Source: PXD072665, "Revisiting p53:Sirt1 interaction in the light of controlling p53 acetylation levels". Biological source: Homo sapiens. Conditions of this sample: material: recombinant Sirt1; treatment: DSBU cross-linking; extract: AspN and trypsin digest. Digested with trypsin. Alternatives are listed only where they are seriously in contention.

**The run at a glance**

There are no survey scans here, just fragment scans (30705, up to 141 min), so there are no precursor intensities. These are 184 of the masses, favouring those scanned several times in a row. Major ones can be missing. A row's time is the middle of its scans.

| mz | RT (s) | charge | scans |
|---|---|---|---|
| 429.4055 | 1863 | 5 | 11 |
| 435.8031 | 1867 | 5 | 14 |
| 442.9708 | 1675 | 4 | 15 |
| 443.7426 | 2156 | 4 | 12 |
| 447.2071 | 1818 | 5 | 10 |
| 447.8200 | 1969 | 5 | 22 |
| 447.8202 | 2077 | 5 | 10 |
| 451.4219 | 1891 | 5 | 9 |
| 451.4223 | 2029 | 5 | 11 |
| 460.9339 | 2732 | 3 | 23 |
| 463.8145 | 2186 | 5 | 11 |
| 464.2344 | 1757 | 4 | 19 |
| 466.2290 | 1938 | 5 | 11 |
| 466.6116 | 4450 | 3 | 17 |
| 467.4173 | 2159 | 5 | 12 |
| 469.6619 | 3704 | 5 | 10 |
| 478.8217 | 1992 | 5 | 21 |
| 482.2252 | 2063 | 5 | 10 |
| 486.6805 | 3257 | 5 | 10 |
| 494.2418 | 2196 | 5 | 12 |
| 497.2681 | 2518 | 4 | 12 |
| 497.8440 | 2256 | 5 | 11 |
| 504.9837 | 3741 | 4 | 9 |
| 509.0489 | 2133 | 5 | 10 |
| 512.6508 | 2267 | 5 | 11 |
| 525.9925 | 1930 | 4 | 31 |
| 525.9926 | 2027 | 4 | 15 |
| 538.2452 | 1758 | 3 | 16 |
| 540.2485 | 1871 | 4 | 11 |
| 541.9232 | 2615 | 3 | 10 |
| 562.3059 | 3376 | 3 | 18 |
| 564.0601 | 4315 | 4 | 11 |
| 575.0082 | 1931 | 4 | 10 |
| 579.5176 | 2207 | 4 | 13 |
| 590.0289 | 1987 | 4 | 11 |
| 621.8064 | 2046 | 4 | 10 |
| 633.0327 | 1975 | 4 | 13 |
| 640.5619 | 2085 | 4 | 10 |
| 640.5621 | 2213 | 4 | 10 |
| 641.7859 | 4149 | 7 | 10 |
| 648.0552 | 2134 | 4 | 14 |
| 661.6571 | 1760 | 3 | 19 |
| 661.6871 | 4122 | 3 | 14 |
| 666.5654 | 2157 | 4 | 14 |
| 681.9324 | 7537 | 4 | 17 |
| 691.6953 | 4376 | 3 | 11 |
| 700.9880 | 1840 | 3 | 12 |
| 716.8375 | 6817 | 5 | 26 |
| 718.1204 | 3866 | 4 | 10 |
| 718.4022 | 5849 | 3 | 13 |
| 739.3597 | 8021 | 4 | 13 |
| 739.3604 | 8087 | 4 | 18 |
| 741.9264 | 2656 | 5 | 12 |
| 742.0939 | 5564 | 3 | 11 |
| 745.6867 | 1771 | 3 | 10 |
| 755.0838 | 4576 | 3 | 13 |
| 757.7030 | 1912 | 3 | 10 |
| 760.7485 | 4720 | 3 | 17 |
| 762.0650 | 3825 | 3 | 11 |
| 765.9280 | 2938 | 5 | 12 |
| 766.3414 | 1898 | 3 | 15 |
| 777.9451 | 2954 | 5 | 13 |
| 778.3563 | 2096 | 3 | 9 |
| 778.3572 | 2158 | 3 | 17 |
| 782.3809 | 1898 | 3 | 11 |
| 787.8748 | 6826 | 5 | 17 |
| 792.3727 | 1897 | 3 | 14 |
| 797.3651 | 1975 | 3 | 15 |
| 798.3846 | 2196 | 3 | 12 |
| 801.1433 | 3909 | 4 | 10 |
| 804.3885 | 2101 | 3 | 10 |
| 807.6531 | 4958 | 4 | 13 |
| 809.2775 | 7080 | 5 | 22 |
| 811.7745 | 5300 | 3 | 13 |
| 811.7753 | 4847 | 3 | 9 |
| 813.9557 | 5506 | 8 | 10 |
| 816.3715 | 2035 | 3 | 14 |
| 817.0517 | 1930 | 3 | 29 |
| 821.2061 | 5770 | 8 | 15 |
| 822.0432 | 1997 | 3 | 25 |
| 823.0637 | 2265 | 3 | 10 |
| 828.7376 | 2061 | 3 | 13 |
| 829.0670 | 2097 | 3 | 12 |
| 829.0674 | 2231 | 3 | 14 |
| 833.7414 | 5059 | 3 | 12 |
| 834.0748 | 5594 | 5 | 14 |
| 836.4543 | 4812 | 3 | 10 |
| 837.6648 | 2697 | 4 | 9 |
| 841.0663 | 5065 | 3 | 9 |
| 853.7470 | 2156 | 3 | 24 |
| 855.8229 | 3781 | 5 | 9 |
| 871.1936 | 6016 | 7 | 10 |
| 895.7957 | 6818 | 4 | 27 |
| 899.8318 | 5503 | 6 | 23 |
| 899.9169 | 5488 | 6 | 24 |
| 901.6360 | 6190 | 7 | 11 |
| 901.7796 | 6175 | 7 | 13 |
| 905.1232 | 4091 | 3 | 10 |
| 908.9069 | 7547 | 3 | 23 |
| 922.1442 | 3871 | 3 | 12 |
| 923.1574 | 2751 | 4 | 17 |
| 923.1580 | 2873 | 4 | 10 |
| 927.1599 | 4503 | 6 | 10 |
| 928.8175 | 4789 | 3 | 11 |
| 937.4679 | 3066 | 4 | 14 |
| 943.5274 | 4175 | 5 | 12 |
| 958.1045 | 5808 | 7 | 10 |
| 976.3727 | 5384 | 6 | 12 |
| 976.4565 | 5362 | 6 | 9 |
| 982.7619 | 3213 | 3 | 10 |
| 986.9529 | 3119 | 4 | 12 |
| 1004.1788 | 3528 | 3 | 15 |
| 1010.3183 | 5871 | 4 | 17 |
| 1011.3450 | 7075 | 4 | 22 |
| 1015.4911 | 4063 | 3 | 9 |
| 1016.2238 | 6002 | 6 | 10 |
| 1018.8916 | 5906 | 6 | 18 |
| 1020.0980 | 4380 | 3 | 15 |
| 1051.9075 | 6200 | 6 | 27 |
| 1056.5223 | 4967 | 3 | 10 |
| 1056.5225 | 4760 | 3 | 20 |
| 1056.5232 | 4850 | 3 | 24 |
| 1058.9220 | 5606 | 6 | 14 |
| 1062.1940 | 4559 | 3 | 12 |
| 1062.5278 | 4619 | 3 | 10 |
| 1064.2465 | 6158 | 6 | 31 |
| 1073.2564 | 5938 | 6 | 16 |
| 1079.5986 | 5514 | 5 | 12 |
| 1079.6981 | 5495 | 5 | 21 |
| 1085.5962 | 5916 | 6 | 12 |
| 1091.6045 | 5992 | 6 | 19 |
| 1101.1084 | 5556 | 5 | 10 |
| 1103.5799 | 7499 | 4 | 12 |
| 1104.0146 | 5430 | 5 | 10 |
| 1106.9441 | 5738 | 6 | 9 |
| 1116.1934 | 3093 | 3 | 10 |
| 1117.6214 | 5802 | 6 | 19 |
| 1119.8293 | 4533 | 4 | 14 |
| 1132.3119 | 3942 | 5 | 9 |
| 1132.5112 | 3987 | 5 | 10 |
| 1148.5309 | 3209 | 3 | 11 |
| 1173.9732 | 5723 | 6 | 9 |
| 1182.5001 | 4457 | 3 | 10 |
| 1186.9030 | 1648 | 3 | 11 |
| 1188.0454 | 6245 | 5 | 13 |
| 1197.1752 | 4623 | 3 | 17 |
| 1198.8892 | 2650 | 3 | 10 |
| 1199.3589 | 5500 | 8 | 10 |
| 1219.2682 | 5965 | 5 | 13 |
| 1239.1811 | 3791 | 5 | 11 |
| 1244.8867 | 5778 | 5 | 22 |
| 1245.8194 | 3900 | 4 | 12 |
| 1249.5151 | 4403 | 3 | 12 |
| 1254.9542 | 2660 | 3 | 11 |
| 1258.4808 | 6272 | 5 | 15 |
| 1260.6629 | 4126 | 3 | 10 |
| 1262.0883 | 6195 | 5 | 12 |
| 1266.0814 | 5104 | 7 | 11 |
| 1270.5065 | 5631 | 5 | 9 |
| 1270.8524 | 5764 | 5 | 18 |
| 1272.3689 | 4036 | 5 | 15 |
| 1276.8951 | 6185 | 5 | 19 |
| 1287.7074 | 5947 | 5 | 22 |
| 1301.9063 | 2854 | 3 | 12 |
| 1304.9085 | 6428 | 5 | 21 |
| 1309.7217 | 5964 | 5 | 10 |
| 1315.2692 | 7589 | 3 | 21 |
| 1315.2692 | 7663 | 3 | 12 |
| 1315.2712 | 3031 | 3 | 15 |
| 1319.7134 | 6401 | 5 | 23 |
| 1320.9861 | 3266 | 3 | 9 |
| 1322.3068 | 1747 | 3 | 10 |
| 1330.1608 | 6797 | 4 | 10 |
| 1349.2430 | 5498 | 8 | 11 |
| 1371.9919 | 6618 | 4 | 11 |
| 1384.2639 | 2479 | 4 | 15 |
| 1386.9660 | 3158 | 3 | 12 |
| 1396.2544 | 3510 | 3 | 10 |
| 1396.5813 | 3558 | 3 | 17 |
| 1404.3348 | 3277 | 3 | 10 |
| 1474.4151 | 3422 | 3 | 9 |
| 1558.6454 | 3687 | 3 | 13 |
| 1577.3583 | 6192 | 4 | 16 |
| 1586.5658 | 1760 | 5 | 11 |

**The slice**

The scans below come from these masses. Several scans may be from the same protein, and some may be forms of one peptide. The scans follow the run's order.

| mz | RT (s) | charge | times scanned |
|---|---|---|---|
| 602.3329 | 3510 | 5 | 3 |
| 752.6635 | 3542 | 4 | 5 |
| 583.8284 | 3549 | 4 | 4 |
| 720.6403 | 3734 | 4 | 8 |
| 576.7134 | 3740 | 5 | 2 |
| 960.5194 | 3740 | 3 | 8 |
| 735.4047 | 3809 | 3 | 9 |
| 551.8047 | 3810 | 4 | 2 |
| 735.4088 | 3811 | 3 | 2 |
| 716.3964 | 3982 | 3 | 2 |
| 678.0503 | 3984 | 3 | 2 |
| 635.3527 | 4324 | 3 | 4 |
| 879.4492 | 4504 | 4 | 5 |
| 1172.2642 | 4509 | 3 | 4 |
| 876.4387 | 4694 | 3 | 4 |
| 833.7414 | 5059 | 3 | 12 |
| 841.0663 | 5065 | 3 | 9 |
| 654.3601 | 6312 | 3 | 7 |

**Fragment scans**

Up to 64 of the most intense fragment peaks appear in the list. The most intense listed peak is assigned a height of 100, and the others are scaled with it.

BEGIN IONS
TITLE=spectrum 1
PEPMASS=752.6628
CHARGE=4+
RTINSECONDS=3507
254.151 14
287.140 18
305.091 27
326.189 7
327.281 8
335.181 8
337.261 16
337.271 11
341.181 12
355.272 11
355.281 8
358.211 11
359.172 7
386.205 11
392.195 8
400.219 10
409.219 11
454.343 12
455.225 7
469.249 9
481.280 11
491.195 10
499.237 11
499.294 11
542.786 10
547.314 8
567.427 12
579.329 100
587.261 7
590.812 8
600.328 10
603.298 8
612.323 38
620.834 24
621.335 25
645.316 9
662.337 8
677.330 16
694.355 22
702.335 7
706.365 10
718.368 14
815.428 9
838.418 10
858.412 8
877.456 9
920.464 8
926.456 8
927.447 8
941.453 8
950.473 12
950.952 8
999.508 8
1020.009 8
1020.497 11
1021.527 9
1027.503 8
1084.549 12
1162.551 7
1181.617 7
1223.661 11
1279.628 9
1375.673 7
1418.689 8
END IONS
Top candidate: KIIVLTGAGVSVSC[Carbamidomethyl]GIPDFRSRDGIYAR
P(correct): 0.90
Annotated peaks:
m/z 579.329: y5
m/z 612.323: y10-NH3++
m/z 305.091: int SC[Carbamidomethyl]G
m/z 621.335: y10++ 13C
m/z 620.834: y10++
m/z 694.355: y6
m/z 337.261: b3-H2O
m/z 677.330: y6-NH3
m/z 718.368: y12-NH3++
m/z 567.427: b5
m/z 454.343: b4
m/z 409.219: y3
m/z 355.272: b3
m/z 469.249: y8++
m/z 547.314: int FRSR
m/z 392.195: y3-NH3
m/z 926.456: y16-H2O++
m/z 920.464: y8-NH3
m/z 359.172: int SRD

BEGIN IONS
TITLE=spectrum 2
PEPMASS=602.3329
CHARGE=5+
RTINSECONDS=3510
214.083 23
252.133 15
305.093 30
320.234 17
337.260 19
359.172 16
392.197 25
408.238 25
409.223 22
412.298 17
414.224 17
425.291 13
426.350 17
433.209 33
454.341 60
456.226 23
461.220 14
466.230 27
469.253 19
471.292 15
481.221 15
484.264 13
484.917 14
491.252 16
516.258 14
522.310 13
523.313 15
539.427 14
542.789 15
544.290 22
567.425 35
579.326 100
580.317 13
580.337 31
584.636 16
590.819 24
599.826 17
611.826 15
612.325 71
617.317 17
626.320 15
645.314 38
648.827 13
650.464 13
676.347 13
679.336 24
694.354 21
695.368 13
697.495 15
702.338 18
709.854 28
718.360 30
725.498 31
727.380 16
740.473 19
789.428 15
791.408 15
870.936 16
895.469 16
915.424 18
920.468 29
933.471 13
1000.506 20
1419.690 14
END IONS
The same neutral mass as scan 1, in a different charge state and at about the same time. The peaks in common include that scan's b4, b5, y3, y5, y6 and y8++.
Top candidate: KIIVLTGAGVSVSC[Carbamidomethyl]GIPDFRSRDGIYAR
P(correct): 0.90
Annotated peaks:
m/z 579.326: y5
m/z 612.325: y10-NH3++
m/z 454.341: b4
m/z 567.425: b5
m/z 725.498: b7
m/z 718.360: y12-NH3++
m/z 305.093: int SC[Carbamidomethyl]G
m/z 920.468: y8-NH3
m/z 392.197: y3-NH3
m/z 409.223: y3
m/z 694.354: y6
m/z 337.260: b3-H2O
m/z 469.253: y8++
m/z 414.224: y10+++
m/z 359.172: int SRD
m/z 697.495: a7
m/z 611.826: y10-H2O++
m/z 516.258: int PDFR
m/z 539.427: a5
m/z 484.917: y12+++
m/z 650.464: b6-H2O
m/z 676.347: y6-H2O
m/z 522.310: y4

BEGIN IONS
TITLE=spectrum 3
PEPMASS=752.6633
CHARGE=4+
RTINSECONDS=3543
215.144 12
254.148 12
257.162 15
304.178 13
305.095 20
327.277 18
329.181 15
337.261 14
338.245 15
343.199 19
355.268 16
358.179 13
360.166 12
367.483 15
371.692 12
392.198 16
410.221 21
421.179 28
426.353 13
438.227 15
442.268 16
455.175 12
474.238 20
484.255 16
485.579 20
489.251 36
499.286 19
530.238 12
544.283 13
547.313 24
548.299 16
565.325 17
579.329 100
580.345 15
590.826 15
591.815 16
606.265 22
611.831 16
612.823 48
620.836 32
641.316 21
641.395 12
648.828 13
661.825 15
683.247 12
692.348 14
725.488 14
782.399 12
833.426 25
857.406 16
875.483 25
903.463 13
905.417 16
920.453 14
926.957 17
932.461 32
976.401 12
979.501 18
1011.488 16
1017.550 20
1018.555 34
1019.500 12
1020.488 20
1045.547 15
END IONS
Same precursor as scan 1. Shared peaks include that scan's b3, y5 and y10++.
Top candidate: KIIVLTGAGVSVSC[Carbamidomethyl]GIPDFRSRDGIYAR
P(correct): 0.60
Annotated peaks:
m/z 579.329: y5
m/z 620.836: y10++
m/z 833.426: y7-NH3
m/z 875.483: b18-H2O++
m/z 547.313: int FRSR
m/z 343.199: int LTGA
m/z 327.277: a3
m/z 926.957: y16-NH3++
m/z 392.198: y3-NH3
m/z 355.268: b3
m/z 611.831: y10-H2O++
m/z 338.245: b3-NH3
m/z 920.453: y8-NH3
m/z 337.261: b3-H2O
m/z 725.488: b7
m/z 1019.500: y18-H2O++

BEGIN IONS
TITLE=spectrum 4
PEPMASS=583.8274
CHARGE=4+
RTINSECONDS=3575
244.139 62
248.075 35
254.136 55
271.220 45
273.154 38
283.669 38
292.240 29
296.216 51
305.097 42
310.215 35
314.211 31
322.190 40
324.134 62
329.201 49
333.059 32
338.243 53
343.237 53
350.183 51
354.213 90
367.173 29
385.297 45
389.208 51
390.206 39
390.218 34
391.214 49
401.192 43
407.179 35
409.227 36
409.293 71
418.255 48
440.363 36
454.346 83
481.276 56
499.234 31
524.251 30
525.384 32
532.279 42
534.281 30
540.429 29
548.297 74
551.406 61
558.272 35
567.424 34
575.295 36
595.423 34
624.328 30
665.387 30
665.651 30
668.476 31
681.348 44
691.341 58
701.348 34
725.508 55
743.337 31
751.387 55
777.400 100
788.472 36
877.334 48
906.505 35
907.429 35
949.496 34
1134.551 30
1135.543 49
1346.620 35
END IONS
Compared with scan 2, the neutral mass is about 675.35 Da lighter. Shared peaks include scan 2's b4, b5 and b7.
Top candidate: KIIVLTGAGVSVSC[Carbamidomethyl]GIPDFRSR
P(correct): 0.60
Annotated peaks:
m/z 777.400: y6
m/z 454.346: b4
m/z 548.297: y4-NH3
m/z 244.139: y2-H2O
m/z 725.508: b7
m/z 338.243: b3-NH3
m/z 389.208: y6++
m/z 391.214: int FRS
m/z 418.255: y3
m/z 567.424: b5
m/z 949.496: b19-NH3++
m/z 314.211: int VLT
m/z 668.476: b6

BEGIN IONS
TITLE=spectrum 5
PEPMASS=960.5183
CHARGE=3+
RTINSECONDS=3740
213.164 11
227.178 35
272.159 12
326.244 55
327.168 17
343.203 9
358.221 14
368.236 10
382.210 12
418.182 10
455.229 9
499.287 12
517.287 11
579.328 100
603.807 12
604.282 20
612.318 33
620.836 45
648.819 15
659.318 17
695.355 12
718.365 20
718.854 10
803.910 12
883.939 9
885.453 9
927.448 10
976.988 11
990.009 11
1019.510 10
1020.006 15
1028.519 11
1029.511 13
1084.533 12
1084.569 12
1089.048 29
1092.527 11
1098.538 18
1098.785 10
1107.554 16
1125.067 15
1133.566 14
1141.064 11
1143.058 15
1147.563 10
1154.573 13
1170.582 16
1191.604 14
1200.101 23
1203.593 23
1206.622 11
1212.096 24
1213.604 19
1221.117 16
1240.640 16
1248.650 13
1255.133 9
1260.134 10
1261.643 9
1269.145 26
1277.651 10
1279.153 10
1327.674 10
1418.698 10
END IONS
Against scan 1, the neutral mass is about 128.09 Da lighter. The peaks in common include that scan's y5 and y10++. Shifted by that mass: that scan's b3 to 227.178 (b2 here).
Top candidate: IIVLTGAGVSVSC[Carbamidomethyl]GIPDFRSRDGIYAR
P(correct): 0.90
Annotated peaks:
m/z 579.328: y5
m/z 326.244: b3
m/z 620.836: y10++
m/z 227.178: b2
m/z 612.318: y10-NH3++
m/z 1269.145: y24-NH3++
m/z 1212.096: y23-H2O++
m/z 718.365: y12-NH3++
m/z 1170.582: y22++
m/z 1221.117: y23++
m/z 1240.640: y10
m/z 1020.006: y18-NH3++
m/z 1133.566: y21-NH3++
m/z 1084.569: b21-H2O++
m/z 1028.519: y18++
m/z 1277.651: y24++
m/z 1019.510: y18-H2O++

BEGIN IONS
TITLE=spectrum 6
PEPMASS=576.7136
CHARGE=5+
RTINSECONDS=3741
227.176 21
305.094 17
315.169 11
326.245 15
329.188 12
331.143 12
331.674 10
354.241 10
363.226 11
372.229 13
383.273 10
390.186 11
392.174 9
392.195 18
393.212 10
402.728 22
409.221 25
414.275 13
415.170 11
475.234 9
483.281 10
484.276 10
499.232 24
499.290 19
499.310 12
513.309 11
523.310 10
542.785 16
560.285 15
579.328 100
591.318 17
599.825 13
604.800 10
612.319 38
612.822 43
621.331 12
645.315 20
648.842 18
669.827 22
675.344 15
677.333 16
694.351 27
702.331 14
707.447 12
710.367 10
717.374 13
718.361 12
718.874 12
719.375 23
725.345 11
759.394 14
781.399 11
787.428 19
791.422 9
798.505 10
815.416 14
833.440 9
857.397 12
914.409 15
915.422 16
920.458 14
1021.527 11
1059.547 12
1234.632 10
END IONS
Same neutral mass as scan 5, in a different charge state and at about the same time. Shared peaks include scan 5's b2, b3 and y5.
Top candidate: IIVLTGAGVSVSC[Carbamidomethyl]GIPDFRSRDGIYAR
P(correct): 0.60
Annotated peaks:
m/z 579.328: y5
m/z 612.822: y10-NH3++ 13C
m/z 612.319: y10-NH3++
m/z 694.351: y6
m/z 409.221: y3
m/z 669.827: y11-NH3++
m/z 227.176: b2
m/z 392.195: y3-NH3
m/z 305.094: int SC[Carbamidomethyl]G
m/z 677.333: y6-NH3
m/z 326.245: b3
m/z 759.394: int PDFRSR
m/z 920.458: y8-NH3
m/z 331.143: int C[Carbamidomethyl]GI
m/z 707.447: b8-H2O
m/z 718.361: y12-NH3++
m/z 315.169: int AGVS

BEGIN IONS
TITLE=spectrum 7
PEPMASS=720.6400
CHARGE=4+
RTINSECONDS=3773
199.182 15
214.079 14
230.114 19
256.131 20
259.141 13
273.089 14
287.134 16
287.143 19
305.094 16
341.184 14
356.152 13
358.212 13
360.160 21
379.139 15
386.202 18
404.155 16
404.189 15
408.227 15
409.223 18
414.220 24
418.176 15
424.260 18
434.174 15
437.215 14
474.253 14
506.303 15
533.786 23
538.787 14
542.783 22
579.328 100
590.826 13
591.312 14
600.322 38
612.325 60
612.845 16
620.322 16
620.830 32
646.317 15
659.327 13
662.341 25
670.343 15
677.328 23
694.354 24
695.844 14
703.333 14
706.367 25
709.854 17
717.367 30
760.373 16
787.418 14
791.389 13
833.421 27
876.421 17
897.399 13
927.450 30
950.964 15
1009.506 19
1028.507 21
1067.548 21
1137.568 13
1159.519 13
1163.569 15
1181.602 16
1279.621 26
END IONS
Same neutral mass as scan 5, in a different charge state. The peaks in common include scan 5's y5, y10++ and y18++.
Top candidate: IIVLTGAGVSVSC[Carbamidomethyl]GIPDFRSRDGIYAR
P(correct): 0.60
Annotated peaks:
m/z 579.328: y5
m/z 612.325: y10-NH3++
m/z 620.830: y10++
m/z 833.421: y7-NH3
m/z 414.220: y10+++
m/z 694.354: y6
m/z 677.328: y6-NH3
m/z 1028.507: y18++
m/z 230.114: int TGA
m/z 409.223: y3
m/z 287.134: int TGAG
m/z 305.094: int SC[Carbamidomethyl]G
m/z 199.182: a2
m/z 418.176: int SC[Carbamidomethyl]GI
m/z 434.174: int SVSC[Carbamidomethyl]
m/z 538.787: y9-NH3++

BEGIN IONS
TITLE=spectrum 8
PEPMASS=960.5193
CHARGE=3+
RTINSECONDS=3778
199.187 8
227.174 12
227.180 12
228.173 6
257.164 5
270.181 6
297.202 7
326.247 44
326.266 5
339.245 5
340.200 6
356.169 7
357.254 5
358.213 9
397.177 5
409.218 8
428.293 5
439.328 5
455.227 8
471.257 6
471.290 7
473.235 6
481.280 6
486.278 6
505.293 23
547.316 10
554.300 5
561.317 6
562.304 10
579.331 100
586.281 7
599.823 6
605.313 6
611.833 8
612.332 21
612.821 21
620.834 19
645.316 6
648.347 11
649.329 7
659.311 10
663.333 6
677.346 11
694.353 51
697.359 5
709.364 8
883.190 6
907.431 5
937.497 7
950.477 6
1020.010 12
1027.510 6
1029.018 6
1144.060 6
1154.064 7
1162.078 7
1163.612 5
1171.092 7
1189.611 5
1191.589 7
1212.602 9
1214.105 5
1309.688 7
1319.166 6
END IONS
Same precursor as scan 5. The peaks in common include that scan's b2, b3, y5 and y10++.
Top candidate: IIVLTGAGVSVSC[Carbamidomethyl]GIPDFRSRDGIYAR
P(correct): 0.90
Annotated peaks:
m/z 579.331: y5
m/z 694.353: y6
m/z 326.247: b3
m/z 620.834: y10++
m/z 1020.010: y18-NH3++
m/z 227.174: b2
m/z 547.316: int FRSR
m/z 562.304: y5-NH3
m/z 1212.602: y23-NH3++
m/z 409.218: y3
m/z 611.833: y10-H2O++
m/z 1162.078: y22-NH3++
m/z 1171.092: b23-NH3++
m/z 937.497: y8
m/z 439.328: b4

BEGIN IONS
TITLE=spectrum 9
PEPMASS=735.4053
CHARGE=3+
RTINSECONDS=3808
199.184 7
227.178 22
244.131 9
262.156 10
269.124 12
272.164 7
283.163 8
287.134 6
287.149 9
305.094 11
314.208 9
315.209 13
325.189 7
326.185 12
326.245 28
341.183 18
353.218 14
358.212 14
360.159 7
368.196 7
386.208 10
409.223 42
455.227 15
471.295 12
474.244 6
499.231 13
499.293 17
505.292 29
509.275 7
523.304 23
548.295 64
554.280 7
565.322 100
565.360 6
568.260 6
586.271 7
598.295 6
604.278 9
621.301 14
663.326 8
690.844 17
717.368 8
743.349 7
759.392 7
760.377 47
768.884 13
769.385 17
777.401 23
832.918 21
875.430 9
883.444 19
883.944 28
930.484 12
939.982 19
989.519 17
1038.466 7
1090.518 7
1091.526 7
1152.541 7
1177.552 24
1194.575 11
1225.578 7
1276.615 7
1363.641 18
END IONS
Against scan 5, the neutral mass is about 675.34 Da lighter. Shared peaks include scan 5's b2 and b3. Shifted by that mass, divided by the ion's charge: that scan's y10++ to 283.163 (y4++ here), y18++ to 690.844 (y12++ here), y22++ to 832.918 (y16++ here), y23++ to 883.444 (y17++ here), y24++ to 939.982 (y18++ here).
Top candidate: IIVLTGAGVSVSC[Carbamidomethyl]GIPDFRSR
P(correct): 0.99
Annotated peaks:
m/z 565.322: y4
m/z 548.295: y4-NH3
m/z 760.377: y6-NH3
m/z 326.245: b3
m/z 883.944: y17++ 13C
m/z 1177.552: y10-NH3
m/z 777.401: y6
m/z 227.178: b2
m/z 832.918: y16++
m/z 883.444: y17++
m/z 939.982: y18++
m/z 1363.641: y12-NH3
m/z 769.385: y14++ 13C
m/z 989.519: y19++
m/z 690.844: y12++
m/z 768.884: y14++
m/z 930.484: y8-NH3
m/z 1194.575: y10
m/z 305.094: int SC[Carbamidomethyl]G
m/z 262.156: y2
m/z 244.131: int GVS
m/z 314.208: int VLT
m/z 283.163: y4++
m/z 663.326: y5-NH3
m/z 199.184: a2
m/z 1090.518: y9-NH3
m/z 1091.526: y9-NH3 13C
m/z 554.280: y9++
m/z 759.392: y6-H2O
m/z 272.164: int LTG
m/z 1276.615: y11-NH3
m/z 360.159: int PDF
m/z 287.134: int TGAG

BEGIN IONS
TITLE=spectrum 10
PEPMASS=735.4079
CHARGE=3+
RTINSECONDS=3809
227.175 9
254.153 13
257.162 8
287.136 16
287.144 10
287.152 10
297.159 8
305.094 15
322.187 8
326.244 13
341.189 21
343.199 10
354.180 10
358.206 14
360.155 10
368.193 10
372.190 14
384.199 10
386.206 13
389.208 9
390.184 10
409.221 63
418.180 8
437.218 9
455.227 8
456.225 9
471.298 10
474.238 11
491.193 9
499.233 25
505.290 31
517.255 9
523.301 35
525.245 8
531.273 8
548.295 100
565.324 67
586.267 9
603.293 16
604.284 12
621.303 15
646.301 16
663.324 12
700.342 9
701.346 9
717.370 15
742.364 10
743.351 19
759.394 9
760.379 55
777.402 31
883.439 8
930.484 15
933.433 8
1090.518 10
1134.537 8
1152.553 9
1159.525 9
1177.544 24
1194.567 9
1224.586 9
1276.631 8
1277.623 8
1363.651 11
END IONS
Same precursor as scan 9 and at about the same time. The peaks in common include scan 9's b2, b3, y4, y6, y10 and y17++.
Top candidate: IIVLTGAGVSVSC[Carbamidomethyl]GIPDFRSR
P(correct): 0.90
Annotated peaks:
m/z 548.295: y4-NH3
m/z 565.324: y4
m/z 760.379: y6-NH3
m/z 777.402: y6
m/z 1177.544: y10-NH3
m/z 603.293: int PDFRS
m/z 287.136: int TGAG
m/z 305.094: int SC[Carbamidomethyl]G
m/z 930.484: y8-NH3
m/z 326.244: b3
m/z 663.324: y5-NH3
m/z 1363.651: y12-NH3
m/z 343.199: int LTGA
m/z 360.155: int PDF
m/z 1090.518: y9-NH3
m/z 389.208: y6++
m/z 227.175: b2
m/z 1194.567: y10
m/z 759.394: y6-H2O
m/z 883.439: y17++
m/z 1276.631: y11-NH3

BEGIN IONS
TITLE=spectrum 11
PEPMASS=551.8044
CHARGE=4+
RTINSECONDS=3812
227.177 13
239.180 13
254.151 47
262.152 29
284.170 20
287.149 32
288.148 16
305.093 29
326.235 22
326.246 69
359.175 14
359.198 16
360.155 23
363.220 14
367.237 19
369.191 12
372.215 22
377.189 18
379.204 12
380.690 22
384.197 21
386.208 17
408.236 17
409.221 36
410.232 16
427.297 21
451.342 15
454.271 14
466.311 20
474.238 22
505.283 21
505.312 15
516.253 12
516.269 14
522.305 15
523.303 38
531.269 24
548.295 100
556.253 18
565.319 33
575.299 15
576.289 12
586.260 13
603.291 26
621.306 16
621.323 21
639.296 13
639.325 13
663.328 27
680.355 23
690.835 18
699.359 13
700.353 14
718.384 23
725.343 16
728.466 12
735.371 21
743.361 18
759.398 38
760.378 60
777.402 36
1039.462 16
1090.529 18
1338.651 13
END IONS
Same neutral mass as scan 9, at another charge and at about the same time. The peaks in common include scan 9's b2, b3, y2, y4, y6 and y12++.
Top candidate: IIVLTGAGVSVSC[Carbamidomethyl]GIPDFRSR
P(correct): 0.90
Annotated peaks:
m/z 548.295: y4-NH3
m/z 326.246: b3
m/z 760.378: y6-NH3
m/z 759.398: y6-H2O
m/z 777.402: y6
m/z 565.319: y4
m/z 262.152: y2
m/z 305.093: int SC[Carbamidomethyl]G
m/z 663.328: y5-NH3
m/z 603.291: int PDFRS
m/z 360.155: int PDF
m/z 680.355: y5
m/z 380.690: y6-NH3++
m/z 690.835: y12++
m/z 1090.529: y9-NH3
m/z 227.177: b2

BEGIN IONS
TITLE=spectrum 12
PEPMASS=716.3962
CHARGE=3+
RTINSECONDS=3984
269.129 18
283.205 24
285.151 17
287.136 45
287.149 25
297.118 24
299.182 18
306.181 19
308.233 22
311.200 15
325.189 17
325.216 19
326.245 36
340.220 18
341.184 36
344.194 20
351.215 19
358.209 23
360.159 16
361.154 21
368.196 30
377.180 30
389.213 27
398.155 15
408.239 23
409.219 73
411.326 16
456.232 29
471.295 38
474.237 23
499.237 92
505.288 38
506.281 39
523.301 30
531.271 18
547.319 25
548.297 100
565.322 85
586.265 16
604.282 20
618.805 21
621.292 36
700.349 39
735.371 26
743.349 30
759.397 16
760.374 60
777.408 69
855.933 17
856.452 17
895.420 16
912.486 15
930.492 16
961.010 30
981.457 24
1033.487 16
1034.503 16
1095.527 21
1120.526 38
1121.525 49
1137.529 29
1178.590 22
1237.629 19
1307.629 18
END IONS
Relative to scan 11, this peptide measures about 57.02 Da lighter. The peaks in common include that scan's b3, y4 and y6.
Top candidate: IIVLTGAGVSVSCGIPDFRSR
P(correct): 0.90
Annotated peaks:
m/z 548.297: y4-NH3
m/z 565.322: y4
m/z 777.408: y6
m/z 760.374: y6-NH3
m/z 1121.525: y10-NH3 13C
m/z 287.136: int TGAG
m/z 1120.526: y10-NH3
m/z 326.245: b3
m/z 961.010: y19++
m/z 1137.529: y10
m/z 547.319: y4-H2O
m/z 308.233: b3-H2O
m/z 618.805: y11++
m/z 361.154: int SCGI
m/z 360.159: int PDF
m/z 930.492: y8-NH3
m/z 759.397: y6-H2O
m/z 1033.487: y9-NH3

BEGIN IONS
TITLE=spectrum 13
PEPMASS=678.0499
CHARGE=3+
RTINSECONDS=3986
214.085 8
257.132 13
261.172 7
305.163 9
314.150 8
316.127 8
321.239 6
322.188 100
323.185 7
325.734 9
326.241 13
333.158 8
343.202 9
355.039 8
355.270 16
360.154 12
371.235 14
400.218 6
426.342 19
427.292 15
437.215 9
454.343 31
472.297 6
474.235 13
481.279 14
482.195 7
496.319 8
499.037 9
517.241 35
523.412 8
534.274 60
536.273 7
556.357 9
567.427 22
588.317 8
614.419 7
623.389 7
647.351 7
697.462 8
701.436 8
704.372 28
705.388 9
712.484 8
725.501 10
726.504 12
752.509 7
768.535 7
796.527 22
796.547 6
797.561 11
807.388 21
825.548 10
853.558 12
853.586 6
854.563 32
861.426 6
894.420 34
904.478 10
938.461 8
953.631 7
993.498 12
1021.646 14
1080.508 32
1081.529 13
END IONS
Compared with scan 1, this peptide measures about 975.49 Da lighter. Shared peaks include scan 1's b3, b4 and b5.
Top candidate: KIIVLTGAGVSVSCGIPDFR
P(correct): 0.99
Annotated peaks:
m/z 322.188: y2
m/z 534.274: y4
m/z 517.241: y4-NH3
m/z 894.420: y8
m/z 1080.508: y10
m/z 454.343: b4
m/z 704.372: y6
m/z 567.427: b5
m/z 796.527: b8
m/z 807.388: y7
m/z 355.270: b3
m/z 427.292: int IVLT
m/z 1021.646: b11-H2O
m/z 371.235: int VLTG
m/z 853.558: b9
m/z 993.498: y9
m/z 725.501: b7
m/z 437.215: y3
m/z 325.734: b6-H2O++
m/z 305.163: y2-NH3
m/z 343.202: int LTGA
m/z 647.351: y5
m/z 768.535: a8

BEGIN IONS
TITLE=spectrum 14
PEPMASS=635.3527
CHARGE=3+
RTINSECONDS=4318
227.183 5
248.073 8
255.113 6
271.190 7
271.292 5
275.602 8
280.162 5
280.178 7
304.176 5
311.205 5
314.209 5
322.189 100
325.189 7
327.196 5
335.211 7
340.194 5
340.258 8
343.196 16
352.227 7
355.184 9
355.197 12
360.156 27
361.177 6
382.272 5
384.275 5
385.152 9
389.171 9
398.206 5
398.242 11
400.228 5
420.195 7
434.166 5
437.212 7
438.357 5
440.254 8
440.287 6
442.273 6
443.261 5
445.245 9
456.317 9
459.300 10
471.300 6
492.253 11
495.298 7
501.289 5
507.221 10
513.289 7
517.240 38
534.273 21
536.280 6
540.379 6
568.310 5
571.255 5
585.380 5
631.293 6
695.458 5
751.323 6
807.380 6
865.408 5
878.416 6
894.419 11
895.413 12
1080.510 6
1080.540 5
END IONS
Against scan 13, the neutral mass is about 128.09 Da lighter. The peaks in common include that scan's y2, y3, y4, y7, y8 and y10.
Top candidate: IIVLTGAGVSVSCGIPDFR
P(correct): 0.90
Annotated peaks:
m/z 322.189: y2
m/z 517.240: y4-NH3
m/z 360.156: int PDF
m/z 534.273: y4
m/z 894.419: y8
m/z 248.073: int SCG
m/z 437.212: y3
m/z 420.195: y3-NH3
m/z 540.379: b5
m/z 1080.510: y10
m/z 807.380: y7
m/z 314.209: int VLT
m/z 304.176: y2-H2O

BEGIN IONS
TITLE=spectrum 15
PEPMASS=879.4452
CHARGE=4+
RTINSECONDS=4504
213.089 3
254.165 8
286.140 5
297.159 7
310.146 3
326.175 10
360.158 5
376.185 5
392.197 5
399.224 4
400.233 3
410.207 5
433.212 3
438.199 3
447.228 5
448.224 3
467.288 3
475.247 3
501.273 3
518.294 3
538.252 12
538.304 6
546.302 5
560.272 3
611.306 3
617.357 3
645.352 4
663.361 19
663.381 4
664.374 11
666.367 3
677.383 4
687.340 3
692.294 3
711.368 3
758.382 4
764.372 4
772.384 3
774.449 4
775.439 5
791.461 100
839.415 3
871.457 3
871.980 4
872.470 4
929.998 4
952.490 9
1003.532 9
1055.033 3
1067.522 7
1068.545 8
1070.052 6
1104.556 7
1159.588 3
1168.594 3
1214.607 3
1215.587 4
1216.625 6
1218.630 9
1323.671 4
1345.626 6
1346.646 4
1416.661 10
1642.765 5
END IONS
Top candidate: LAVDFPDLPDPQAMFDIEYFRKDPRPFFK
P(correct): 0.90
Annotated peaks:
m/z 791.461: y6
m/z 538.252: int PDLPD
m/z 326.175: int PDL
m/z 1068.545: y16++
m/z 297.159: int PQA
m/z 538.304: y4
m/z 1216.625: y19++
m/z 392.197: int PFF
m/z 286.140: int AVD
m/z 546.302: b5
m/z 360.158: int DFP
m/z 677.383: y5-NH3
m/z 399.224: b4
m/z 758.382: b7
m/z 645.352: int PRPFF
m/z 871.980: y13++
m/z 774.449: y6-NH3
m/z 871.457: b8
m/z 438.199: int PDPQ
m/z 1159.588: y18-NH3++
m/z 400.233: int RKD
m/z 433.212: int AVDF

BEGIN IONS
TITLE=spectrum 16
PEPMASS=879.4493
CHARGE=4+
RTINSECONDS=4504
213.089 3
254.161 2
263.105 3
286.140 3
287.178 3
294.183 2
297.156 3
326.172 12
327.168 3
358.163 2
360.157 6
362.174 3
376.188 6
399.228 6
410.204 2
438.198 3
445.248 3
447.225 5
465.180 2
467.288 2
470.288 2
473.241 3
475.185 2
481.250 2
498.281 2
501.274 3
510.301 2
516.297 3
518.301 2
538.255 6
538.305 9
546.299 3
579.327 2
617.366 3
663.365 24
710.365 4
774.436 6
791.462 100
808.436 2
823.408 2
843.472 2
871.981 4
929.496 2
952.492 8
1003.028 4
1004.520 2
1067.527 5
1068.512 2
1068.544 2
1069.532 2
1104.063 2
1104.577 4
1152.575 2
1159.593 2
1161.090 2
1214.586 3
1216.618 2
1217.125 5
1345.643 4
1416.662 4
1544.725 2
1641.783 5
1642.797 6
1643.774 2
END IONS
Same precursor as scan 15 and at about the same time. Shared peaks include scan 15's b4, b5, y4, y6, y13++, y16++ and y19++.
Top candidate: LAVDFPDLPDPQAMFDIEYFRKDPRPFFK
P(correct): 0.90
Annotated peaks:
m/z 791.462: y6
m/z 326.172: int PDL
m/z 538.305: y4
m/z 376.188: int FDI
m/z 774.436: y6-NH3
m/z 538.255: int PDLPD
m/z 399.228: b4
m/z 360.157: int DFP
m/z 1217.125: y19++ 13C
m/z 1003.028: y15++
m/z 871.981: y13++
m/z 362.174: int VDF
m/z 213.089: int PD
m/z 473.241: int FPDL
m/z 297.156: int PQA
m/z 263.105: int DF
m/z 286.140: int AVD
m/z 546.299: b5
m/z 475.185: int DFPD
m/z 1104.063: y17++
m/z 1068.544: y16++
m/z 929.496: y14++
m/z 518.301: a5
m/z 1216.618: y19++
m/z 358.163: int DIE
m/z 465.180: int AMFD
m/z 254.161: int PR
m/z 294.183: y2
m/z 1159.593: y18-NH3++

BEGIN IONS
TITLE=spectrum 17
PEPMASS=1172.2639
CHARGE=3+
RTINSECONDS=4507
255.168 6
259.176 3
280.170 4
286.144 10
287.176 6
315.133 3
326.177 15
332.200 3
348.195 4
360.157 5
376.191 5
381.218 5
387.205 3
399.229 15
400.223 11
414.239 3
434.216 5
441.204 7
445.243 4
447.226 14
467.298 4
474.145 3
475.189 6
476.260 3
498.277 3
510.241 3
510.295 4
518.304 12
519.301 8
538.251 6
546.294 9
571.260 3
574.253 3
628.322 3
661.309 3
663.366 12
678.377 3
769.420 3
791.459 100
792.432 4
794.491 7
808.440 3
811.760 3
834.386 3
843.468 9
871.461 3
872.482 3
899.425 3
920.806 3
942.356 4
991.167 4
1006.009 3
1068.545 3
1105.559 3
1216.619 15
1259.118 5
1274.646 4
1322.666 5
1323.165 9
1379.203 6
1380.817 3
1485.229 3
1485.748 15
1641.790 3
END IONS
The same neutral mass as scan 16, at another charge and at about the same time. The peaks in common include scan 16's b4, b5, y6, y16++ and y19++.
Top candidate: LAVDFPDLPDPQAMFDIEYFRKDPRPFFK
P(correct): 0.90
Annotated peaks:
m/z 791.459: y6
m/z 1216.619: y19++
m/z 399.229: b4
m/z 546.294: b5
m/z 843.468: a8
m/z 1323.165: y21++ 13C
m/z 538.251: int PDLPD
m/z 1379.203: y22++
m/z 360.157: int DFP
m/z 376.191: int FDI
m/z 381.218: b4-H2O
m/z 1322.666: y21++
m/z 1068.545: y16++
m/z 871.461: b8

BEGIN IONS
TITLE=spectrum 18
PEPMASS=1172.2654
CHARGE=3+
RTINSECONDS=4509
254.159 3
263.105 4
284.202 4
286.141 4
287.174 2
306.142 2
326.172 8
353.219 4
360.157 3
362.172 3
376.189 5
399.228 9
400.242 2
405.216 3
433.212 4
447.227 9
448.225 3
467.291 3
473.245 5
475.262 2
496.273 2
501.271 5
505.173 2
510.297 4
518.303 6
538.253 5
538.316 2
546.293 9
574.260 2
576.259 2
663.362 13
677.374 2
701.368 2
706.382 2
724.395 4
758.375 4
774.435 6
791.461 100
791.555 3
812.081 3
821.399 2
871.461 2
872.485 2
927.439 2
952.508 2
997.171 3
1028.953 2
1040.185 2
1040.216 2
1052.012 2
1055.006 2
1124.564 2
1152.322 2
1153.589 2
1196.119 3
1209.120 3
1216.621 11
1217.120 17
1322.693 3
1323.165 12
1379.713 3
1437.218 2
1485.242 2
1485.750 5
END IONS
The same precursor as scan 17 and at about the same time. Shared peaks include that scan's b4, b5, b8, y6 and y19++.
Top candidate: LAVDFPDLPDPQAMFDIEYFRKDPRPFFK
P(correct): 0.90
Annotated peaks:
m/z 791.461: y6
m/z 1217.120: y19++ 13C
m/z 1216.621: y19++
m/z 546.293: b5
m/z 399.228: b4
m/z 326.172: int PDL
m/z 518.303: a5
m/z 774.435: y6-NH3
m/z 376.189: int FDI
m/z 538.253: int PDLPD
m/z 1485.750: y24++ 13C
m/z 473.245: int FPDL
m/z 286.141: int AVD
m/z 758.375: b7
m/z 263.105: int DF
m/z 433.212: int AVDF
m/z 362.172: int VDF
m/z 360.157: int DFP
m/z 1485.242: y24++
m/z 871.461: b8
m/z 677.374: y5-NH3

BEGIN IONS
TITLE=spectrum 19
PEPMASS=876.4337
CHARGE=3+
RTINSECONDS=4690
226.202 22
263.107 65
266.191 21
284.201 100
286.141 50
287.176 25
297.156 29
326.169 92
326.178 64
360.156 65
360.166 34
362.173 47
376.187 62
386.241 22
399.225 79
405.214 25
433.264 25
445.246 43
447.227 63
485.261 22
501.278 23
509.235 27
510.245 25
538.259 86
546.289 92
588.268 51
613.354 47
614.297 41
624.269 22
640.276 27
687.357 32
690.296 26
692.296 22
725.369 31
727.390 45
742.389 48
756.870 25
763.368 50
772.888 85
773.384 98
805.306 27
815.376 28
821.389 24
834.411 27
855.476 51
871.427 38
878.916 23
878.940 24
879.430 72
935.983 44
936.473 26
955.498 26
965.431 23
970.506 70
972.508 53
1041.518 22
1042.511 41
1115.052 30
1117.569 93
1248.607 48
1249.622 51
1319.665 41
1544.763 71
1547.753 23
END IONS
Relative to scan 15, this peptide measures about 887.47 Da lighter. Recurring here: that scan's b4 and b5. Shifted by that mass, divided by the ion's charge: that scan's y19++ to 772.888 (y12++ here).
Top candidate: LAVDFPDLPDPQAMFDIEYFRK
P(correct): 0.99
Annotated peaks:
m/z 284.201: b3
m/z 773.384: y12++ 13C
m/z 1117.569: y8
m/z 546.289: b5
m/z 772.888: y12++
m/z 399.225: b4
m/z 1544.763: y12
m/z 970.506: y7
m/z 360.156: int DFP
m/z 376.187: int FDI
m/z 855.476: y6
m/z 286.141: int AVD
m/z 1248.607: y9
m/z 742.389: y5
m/z 362.173: int VDF
m/z 613.354: y4
m/z 1319.665: y10
m/z 725.369: y5-NH3
m/z 1115.052: y18++
m/z 297.156: int PQA
m/z 640.276: int PDPQAM
m/z 509.235: int PDPQA
m/z 690.296: int PQAMFD
m/z 433.264: y3-NH3
m/z 821.389: y13-H2O++
m/z 878.916: y14++
m/z 1041.518: y17++
m/z 266.191: b3-H2O

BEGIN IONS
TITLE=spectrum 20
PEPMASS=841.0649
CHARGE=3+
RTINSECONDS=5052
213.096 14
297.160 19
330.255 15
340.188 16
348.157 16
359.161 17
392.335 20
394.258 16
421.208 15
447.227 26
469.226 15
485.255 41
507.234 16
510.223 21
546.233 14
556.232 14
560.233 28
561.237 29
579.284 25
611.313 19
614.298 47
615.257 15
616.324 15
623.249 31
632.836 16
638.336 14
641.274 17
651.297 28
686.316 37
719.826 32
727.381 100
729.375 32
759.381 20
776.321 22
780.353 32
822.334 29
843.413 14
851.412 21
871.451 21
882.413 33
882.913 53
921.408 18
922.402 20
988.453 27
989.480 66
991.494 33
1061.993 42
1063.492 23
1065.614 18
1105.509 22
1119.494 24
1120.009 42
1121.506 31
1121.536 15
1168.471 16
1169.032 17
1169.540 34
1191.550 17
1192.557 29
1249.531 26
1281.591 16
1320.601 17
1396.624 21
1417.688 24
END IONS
Top candidate: LAVDFPDLPDPQAMFDIEYFR with a sodium ion in place of a proton (+21.982 Da) (unlocalised)
P(correct): 0.90
Annotated peaks:
m/z 727.381: y5
m/z 989.480: y7
m/z 882.913: y14++ 13C
m/z 614.298: y4
m/z 1061.993: y17++
m/z 485.255: y3
m/z 1169.540: y19++ 13C
m/z 882.413: y14++
m/z 560.233: int PDLPD[Cation:Na]
m/z 651.297: y10-H2O++
m/z 988.453: y16++
m/z 1119.494: y18++
m/z 1105.509: b10
m/z 871.451: b8
m/z 297.160: int PQA
m/z 1169.032: y19++
m/z 1191.550: y9
m/z 348.157: int LPD[Cation:Na]

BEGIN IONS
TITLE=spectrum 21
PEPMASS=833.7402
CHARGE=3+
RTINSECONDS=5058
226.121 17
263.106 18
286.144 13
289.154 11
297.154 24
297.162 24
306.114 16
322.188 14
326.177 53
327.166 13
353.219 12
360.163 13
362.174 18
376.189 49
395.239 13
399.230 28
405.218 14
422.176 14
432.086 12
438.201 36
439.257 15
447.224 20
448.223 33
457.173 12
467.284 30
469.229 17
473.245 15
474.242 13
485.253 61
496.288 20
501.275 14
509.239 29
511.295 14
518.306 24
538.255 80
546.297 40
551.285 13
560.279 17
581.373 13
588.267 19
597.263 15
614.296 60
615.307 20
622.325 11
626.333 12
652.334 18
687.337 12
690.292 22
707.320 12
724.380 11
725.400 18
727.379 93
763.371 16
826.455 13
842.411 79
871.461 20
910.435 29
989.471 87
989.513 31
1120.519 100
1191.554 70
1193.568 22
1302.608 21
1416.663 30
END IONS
Relative to scan 20, the neutral mass is about 21.97 Da lighter. The peaks in common include scan 20's b8, y3, y4, y5, y7 and y9.
Top candidate: LAVDFPDLPDPQAMFDIEYFR
P(correct): 0.99
Annotated peaks:
m/z 1120.519: y8
m/z 727.379: y5
m/z 989.471: y7
m/z 538.255: int PDLPD
m/z 842.411: y6
m/z 1191.554: y9
m/z 485.253: y3
m/z 614.296: y4
m/z 376.189: int FDI
m/z 546.297: b5
m/z 438.201: int PDPQ
m/z 1416.663: y11
m/z 509.239: int PDPQA
m/z 399.230: b4
m/z 297.154: int PQA
m/z 1193.568: y20++
m/z 690.292: int PQAMFD
m/z 1302.608: y10-NH3
m/z 871.461: b8
m/z 263.106: int DF
m/z 362.174: int VDF
m/z 226.121: int PQ
m/z 473.245: int FPDL
m/z 597.263: y4-NH3
m/z 322.188: y2

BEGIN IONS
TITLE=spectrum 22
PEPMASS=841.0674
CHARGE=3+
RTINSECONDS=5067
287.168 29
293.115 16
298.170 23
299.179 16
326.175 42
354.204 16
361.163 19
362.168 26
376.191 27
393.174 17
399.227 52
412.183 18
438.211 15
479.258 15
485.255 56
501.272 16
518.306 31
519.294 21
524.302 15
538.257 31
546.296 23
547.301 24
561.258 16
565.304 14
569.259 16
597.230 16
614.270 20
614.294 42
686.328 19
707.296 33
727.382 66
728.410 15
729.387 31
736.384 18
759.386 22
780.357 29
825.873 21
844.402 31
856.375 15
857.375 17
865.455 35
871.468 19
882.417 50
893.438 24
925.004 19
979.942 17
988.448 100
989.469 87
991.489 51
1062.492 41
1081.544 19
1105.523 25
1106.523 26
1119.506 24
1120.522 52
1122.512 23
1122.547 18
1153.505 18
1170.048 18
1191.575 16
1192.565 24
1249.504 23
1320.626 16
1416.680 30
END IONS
The same precursor as scan 20 and at about the same time. Recurring here: scan 20's y3, y4, y5, y7, y9, y14++, y16++ and y18++.
Top candidate: LAVDFPDLPDPQAMFDIEYFR + a sodium ion in place of a proton (+21.982 Da) (site open)
P(correct): 0.90
Annotated peaks:
m/z 988.448: y16++
m/z 989.469: y7
m/z 727.382: y5
m/z 485.255: y3
m/z 1120.522: y8
m/z 399.227: b4
m/z 882.417: y14++
m/z 326.175: int PDL
m/z 614.294: y4
m/z 1416.680: y11
m/z 376.191: int FDI
m/z 1106.523: b10 13C
m/z 1105.523: b10
m/z 1119.506: y18++
m/z 546.296: b5
m/z 825.873: y13++
m/z 871.468: b8
m/z 979.942: y16-NH3++
m/z 1191.575: y9

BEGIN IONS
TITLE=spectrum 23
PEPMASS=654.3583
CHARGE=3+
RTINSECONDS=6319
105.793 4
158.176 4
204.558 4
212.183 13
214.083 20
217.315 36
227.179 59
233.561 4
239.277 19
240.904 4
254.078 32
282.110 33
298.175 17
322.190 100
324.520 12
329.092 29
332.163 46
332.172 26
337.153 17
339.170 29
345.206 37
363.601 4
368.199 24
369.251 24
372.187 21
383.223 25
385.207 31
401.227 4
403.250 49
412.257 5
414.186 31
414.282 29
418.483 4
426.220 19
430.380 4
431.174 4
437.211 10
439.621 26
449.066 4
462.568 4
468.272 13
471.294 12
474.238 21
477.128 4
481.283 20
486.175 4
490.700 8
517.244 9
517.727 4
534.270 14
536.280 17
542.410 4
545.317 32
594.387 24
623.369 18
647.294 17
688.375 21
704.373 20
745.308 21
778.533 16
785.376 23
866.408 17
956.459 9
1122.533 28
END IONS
Against scan 14, the neutral mass is about 57.02 Da heavier. The peaks in common include scan 14's y2, y3 and y4.
Top candidate: IIVLTGAGVSVSC[Carbamidomethyl]GIPDFR
P(correct): 0.90
Annotated peaks:
m/z 322.190: y2
m/z 227.179: b2
m/z 704.373: y6
m/z 534.270: y4
m/z 437.211: y3
m/z 517.244: y4-NH3

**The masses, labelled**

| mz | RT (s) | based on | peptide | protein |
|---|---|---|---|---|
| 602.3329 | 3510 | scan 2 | KIIVLTGAGVSVSC[Carbamidomethyl]GIPDFRSRDGIYAR | SIRT1 |
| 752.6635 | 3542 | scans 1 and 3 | KIIVLTGAGVSVSC[Carbamidomethyl]GIPDFRSRDGIYAR | SIRT1 |
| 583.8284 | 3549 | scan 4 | KIIVLTGAGVSVSC[Carbamidomethyl]GIPDFRSR (uncertain) | SIRT1, if the peptide is right |
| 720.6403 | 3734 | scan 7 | IIVLTGAGVSVSC[Carbamidomethyl]GIPDFRSRDGIYAR (uncertain) | SIRT1, if the peptide is right |
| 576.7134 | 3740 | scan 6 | IIVLTGAGVSVSC[Carbamidomethyl]GIPDFRSRDGIYAR (uncertain) | SIRT1, if the peptide is right |
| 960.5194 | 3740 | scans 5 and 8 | IIVLTGAGVSVSC[Carbamidomethyl]GIPDFRSRDGIYAR | SIRT1 |
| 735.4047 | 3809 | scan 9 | IIVLTGAGVSVSC[Carbamidomethyl]GIPDFRSR | SIRT1 |
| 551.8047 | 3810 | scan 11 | IIVLTGAGVSVSC[Carbamidomethyl]GIPDFRSR | SIRT1 |
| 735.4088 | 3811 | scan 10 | IIVLTGAGVSVSC[Carbamidomethyl]GIPDFRSR | SIRT1 |
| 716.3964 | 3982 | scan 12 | IIVLTGAGVSVSCGIPDFRSR | SIRT1 |
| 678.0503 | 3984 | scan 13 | KIIVLTGAGVSVSCGIPDFR | SIRT1 |
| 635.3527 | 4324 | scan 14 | IIVLTGAGVSVSCGIPDFR | SIRT1 |
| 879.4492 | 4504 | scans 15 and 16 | LAVDFPDLPDPQAMFDIEYFRKDPRPFFK | SIRT1 |
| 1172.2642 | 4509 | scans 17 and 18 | LAVDFPDLPDPQAMFDIEYFRKDPRPFFK | SIRT1 |
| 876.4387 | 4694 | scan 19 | LAVDFPDLPDPQAMFDIEYFRK | SIRT1 |
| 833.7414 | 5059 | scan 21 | LAVDFPDLPDPQAMFDIEYFR | SIRT1 |
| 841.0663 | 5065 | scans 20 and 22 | LAVDFPDLPDPQAMFDIEYFR, carrying a sodium ion in place of a proton (+21.982 Da) at an undetermined site | SIRT1 |
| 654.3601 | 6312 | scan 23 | IIVLTGAGVSVSC[Carbamidomethyl]GIPDFR | SIRT1 |

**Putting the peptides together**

- Scans 1, 2, 5, 8, 9, 10, 11, 12, 13, 14, 15, 16, 17, 18, 19, 20, 21, 22 and 23: 8 peptides of NAD-dependent protein deacetylase sirtuin-1 (SIRT1, Q96EB6). These scans cover residues 255-311 of its 747 residues. Scans 3, 4, 6 and 7 may belong here too.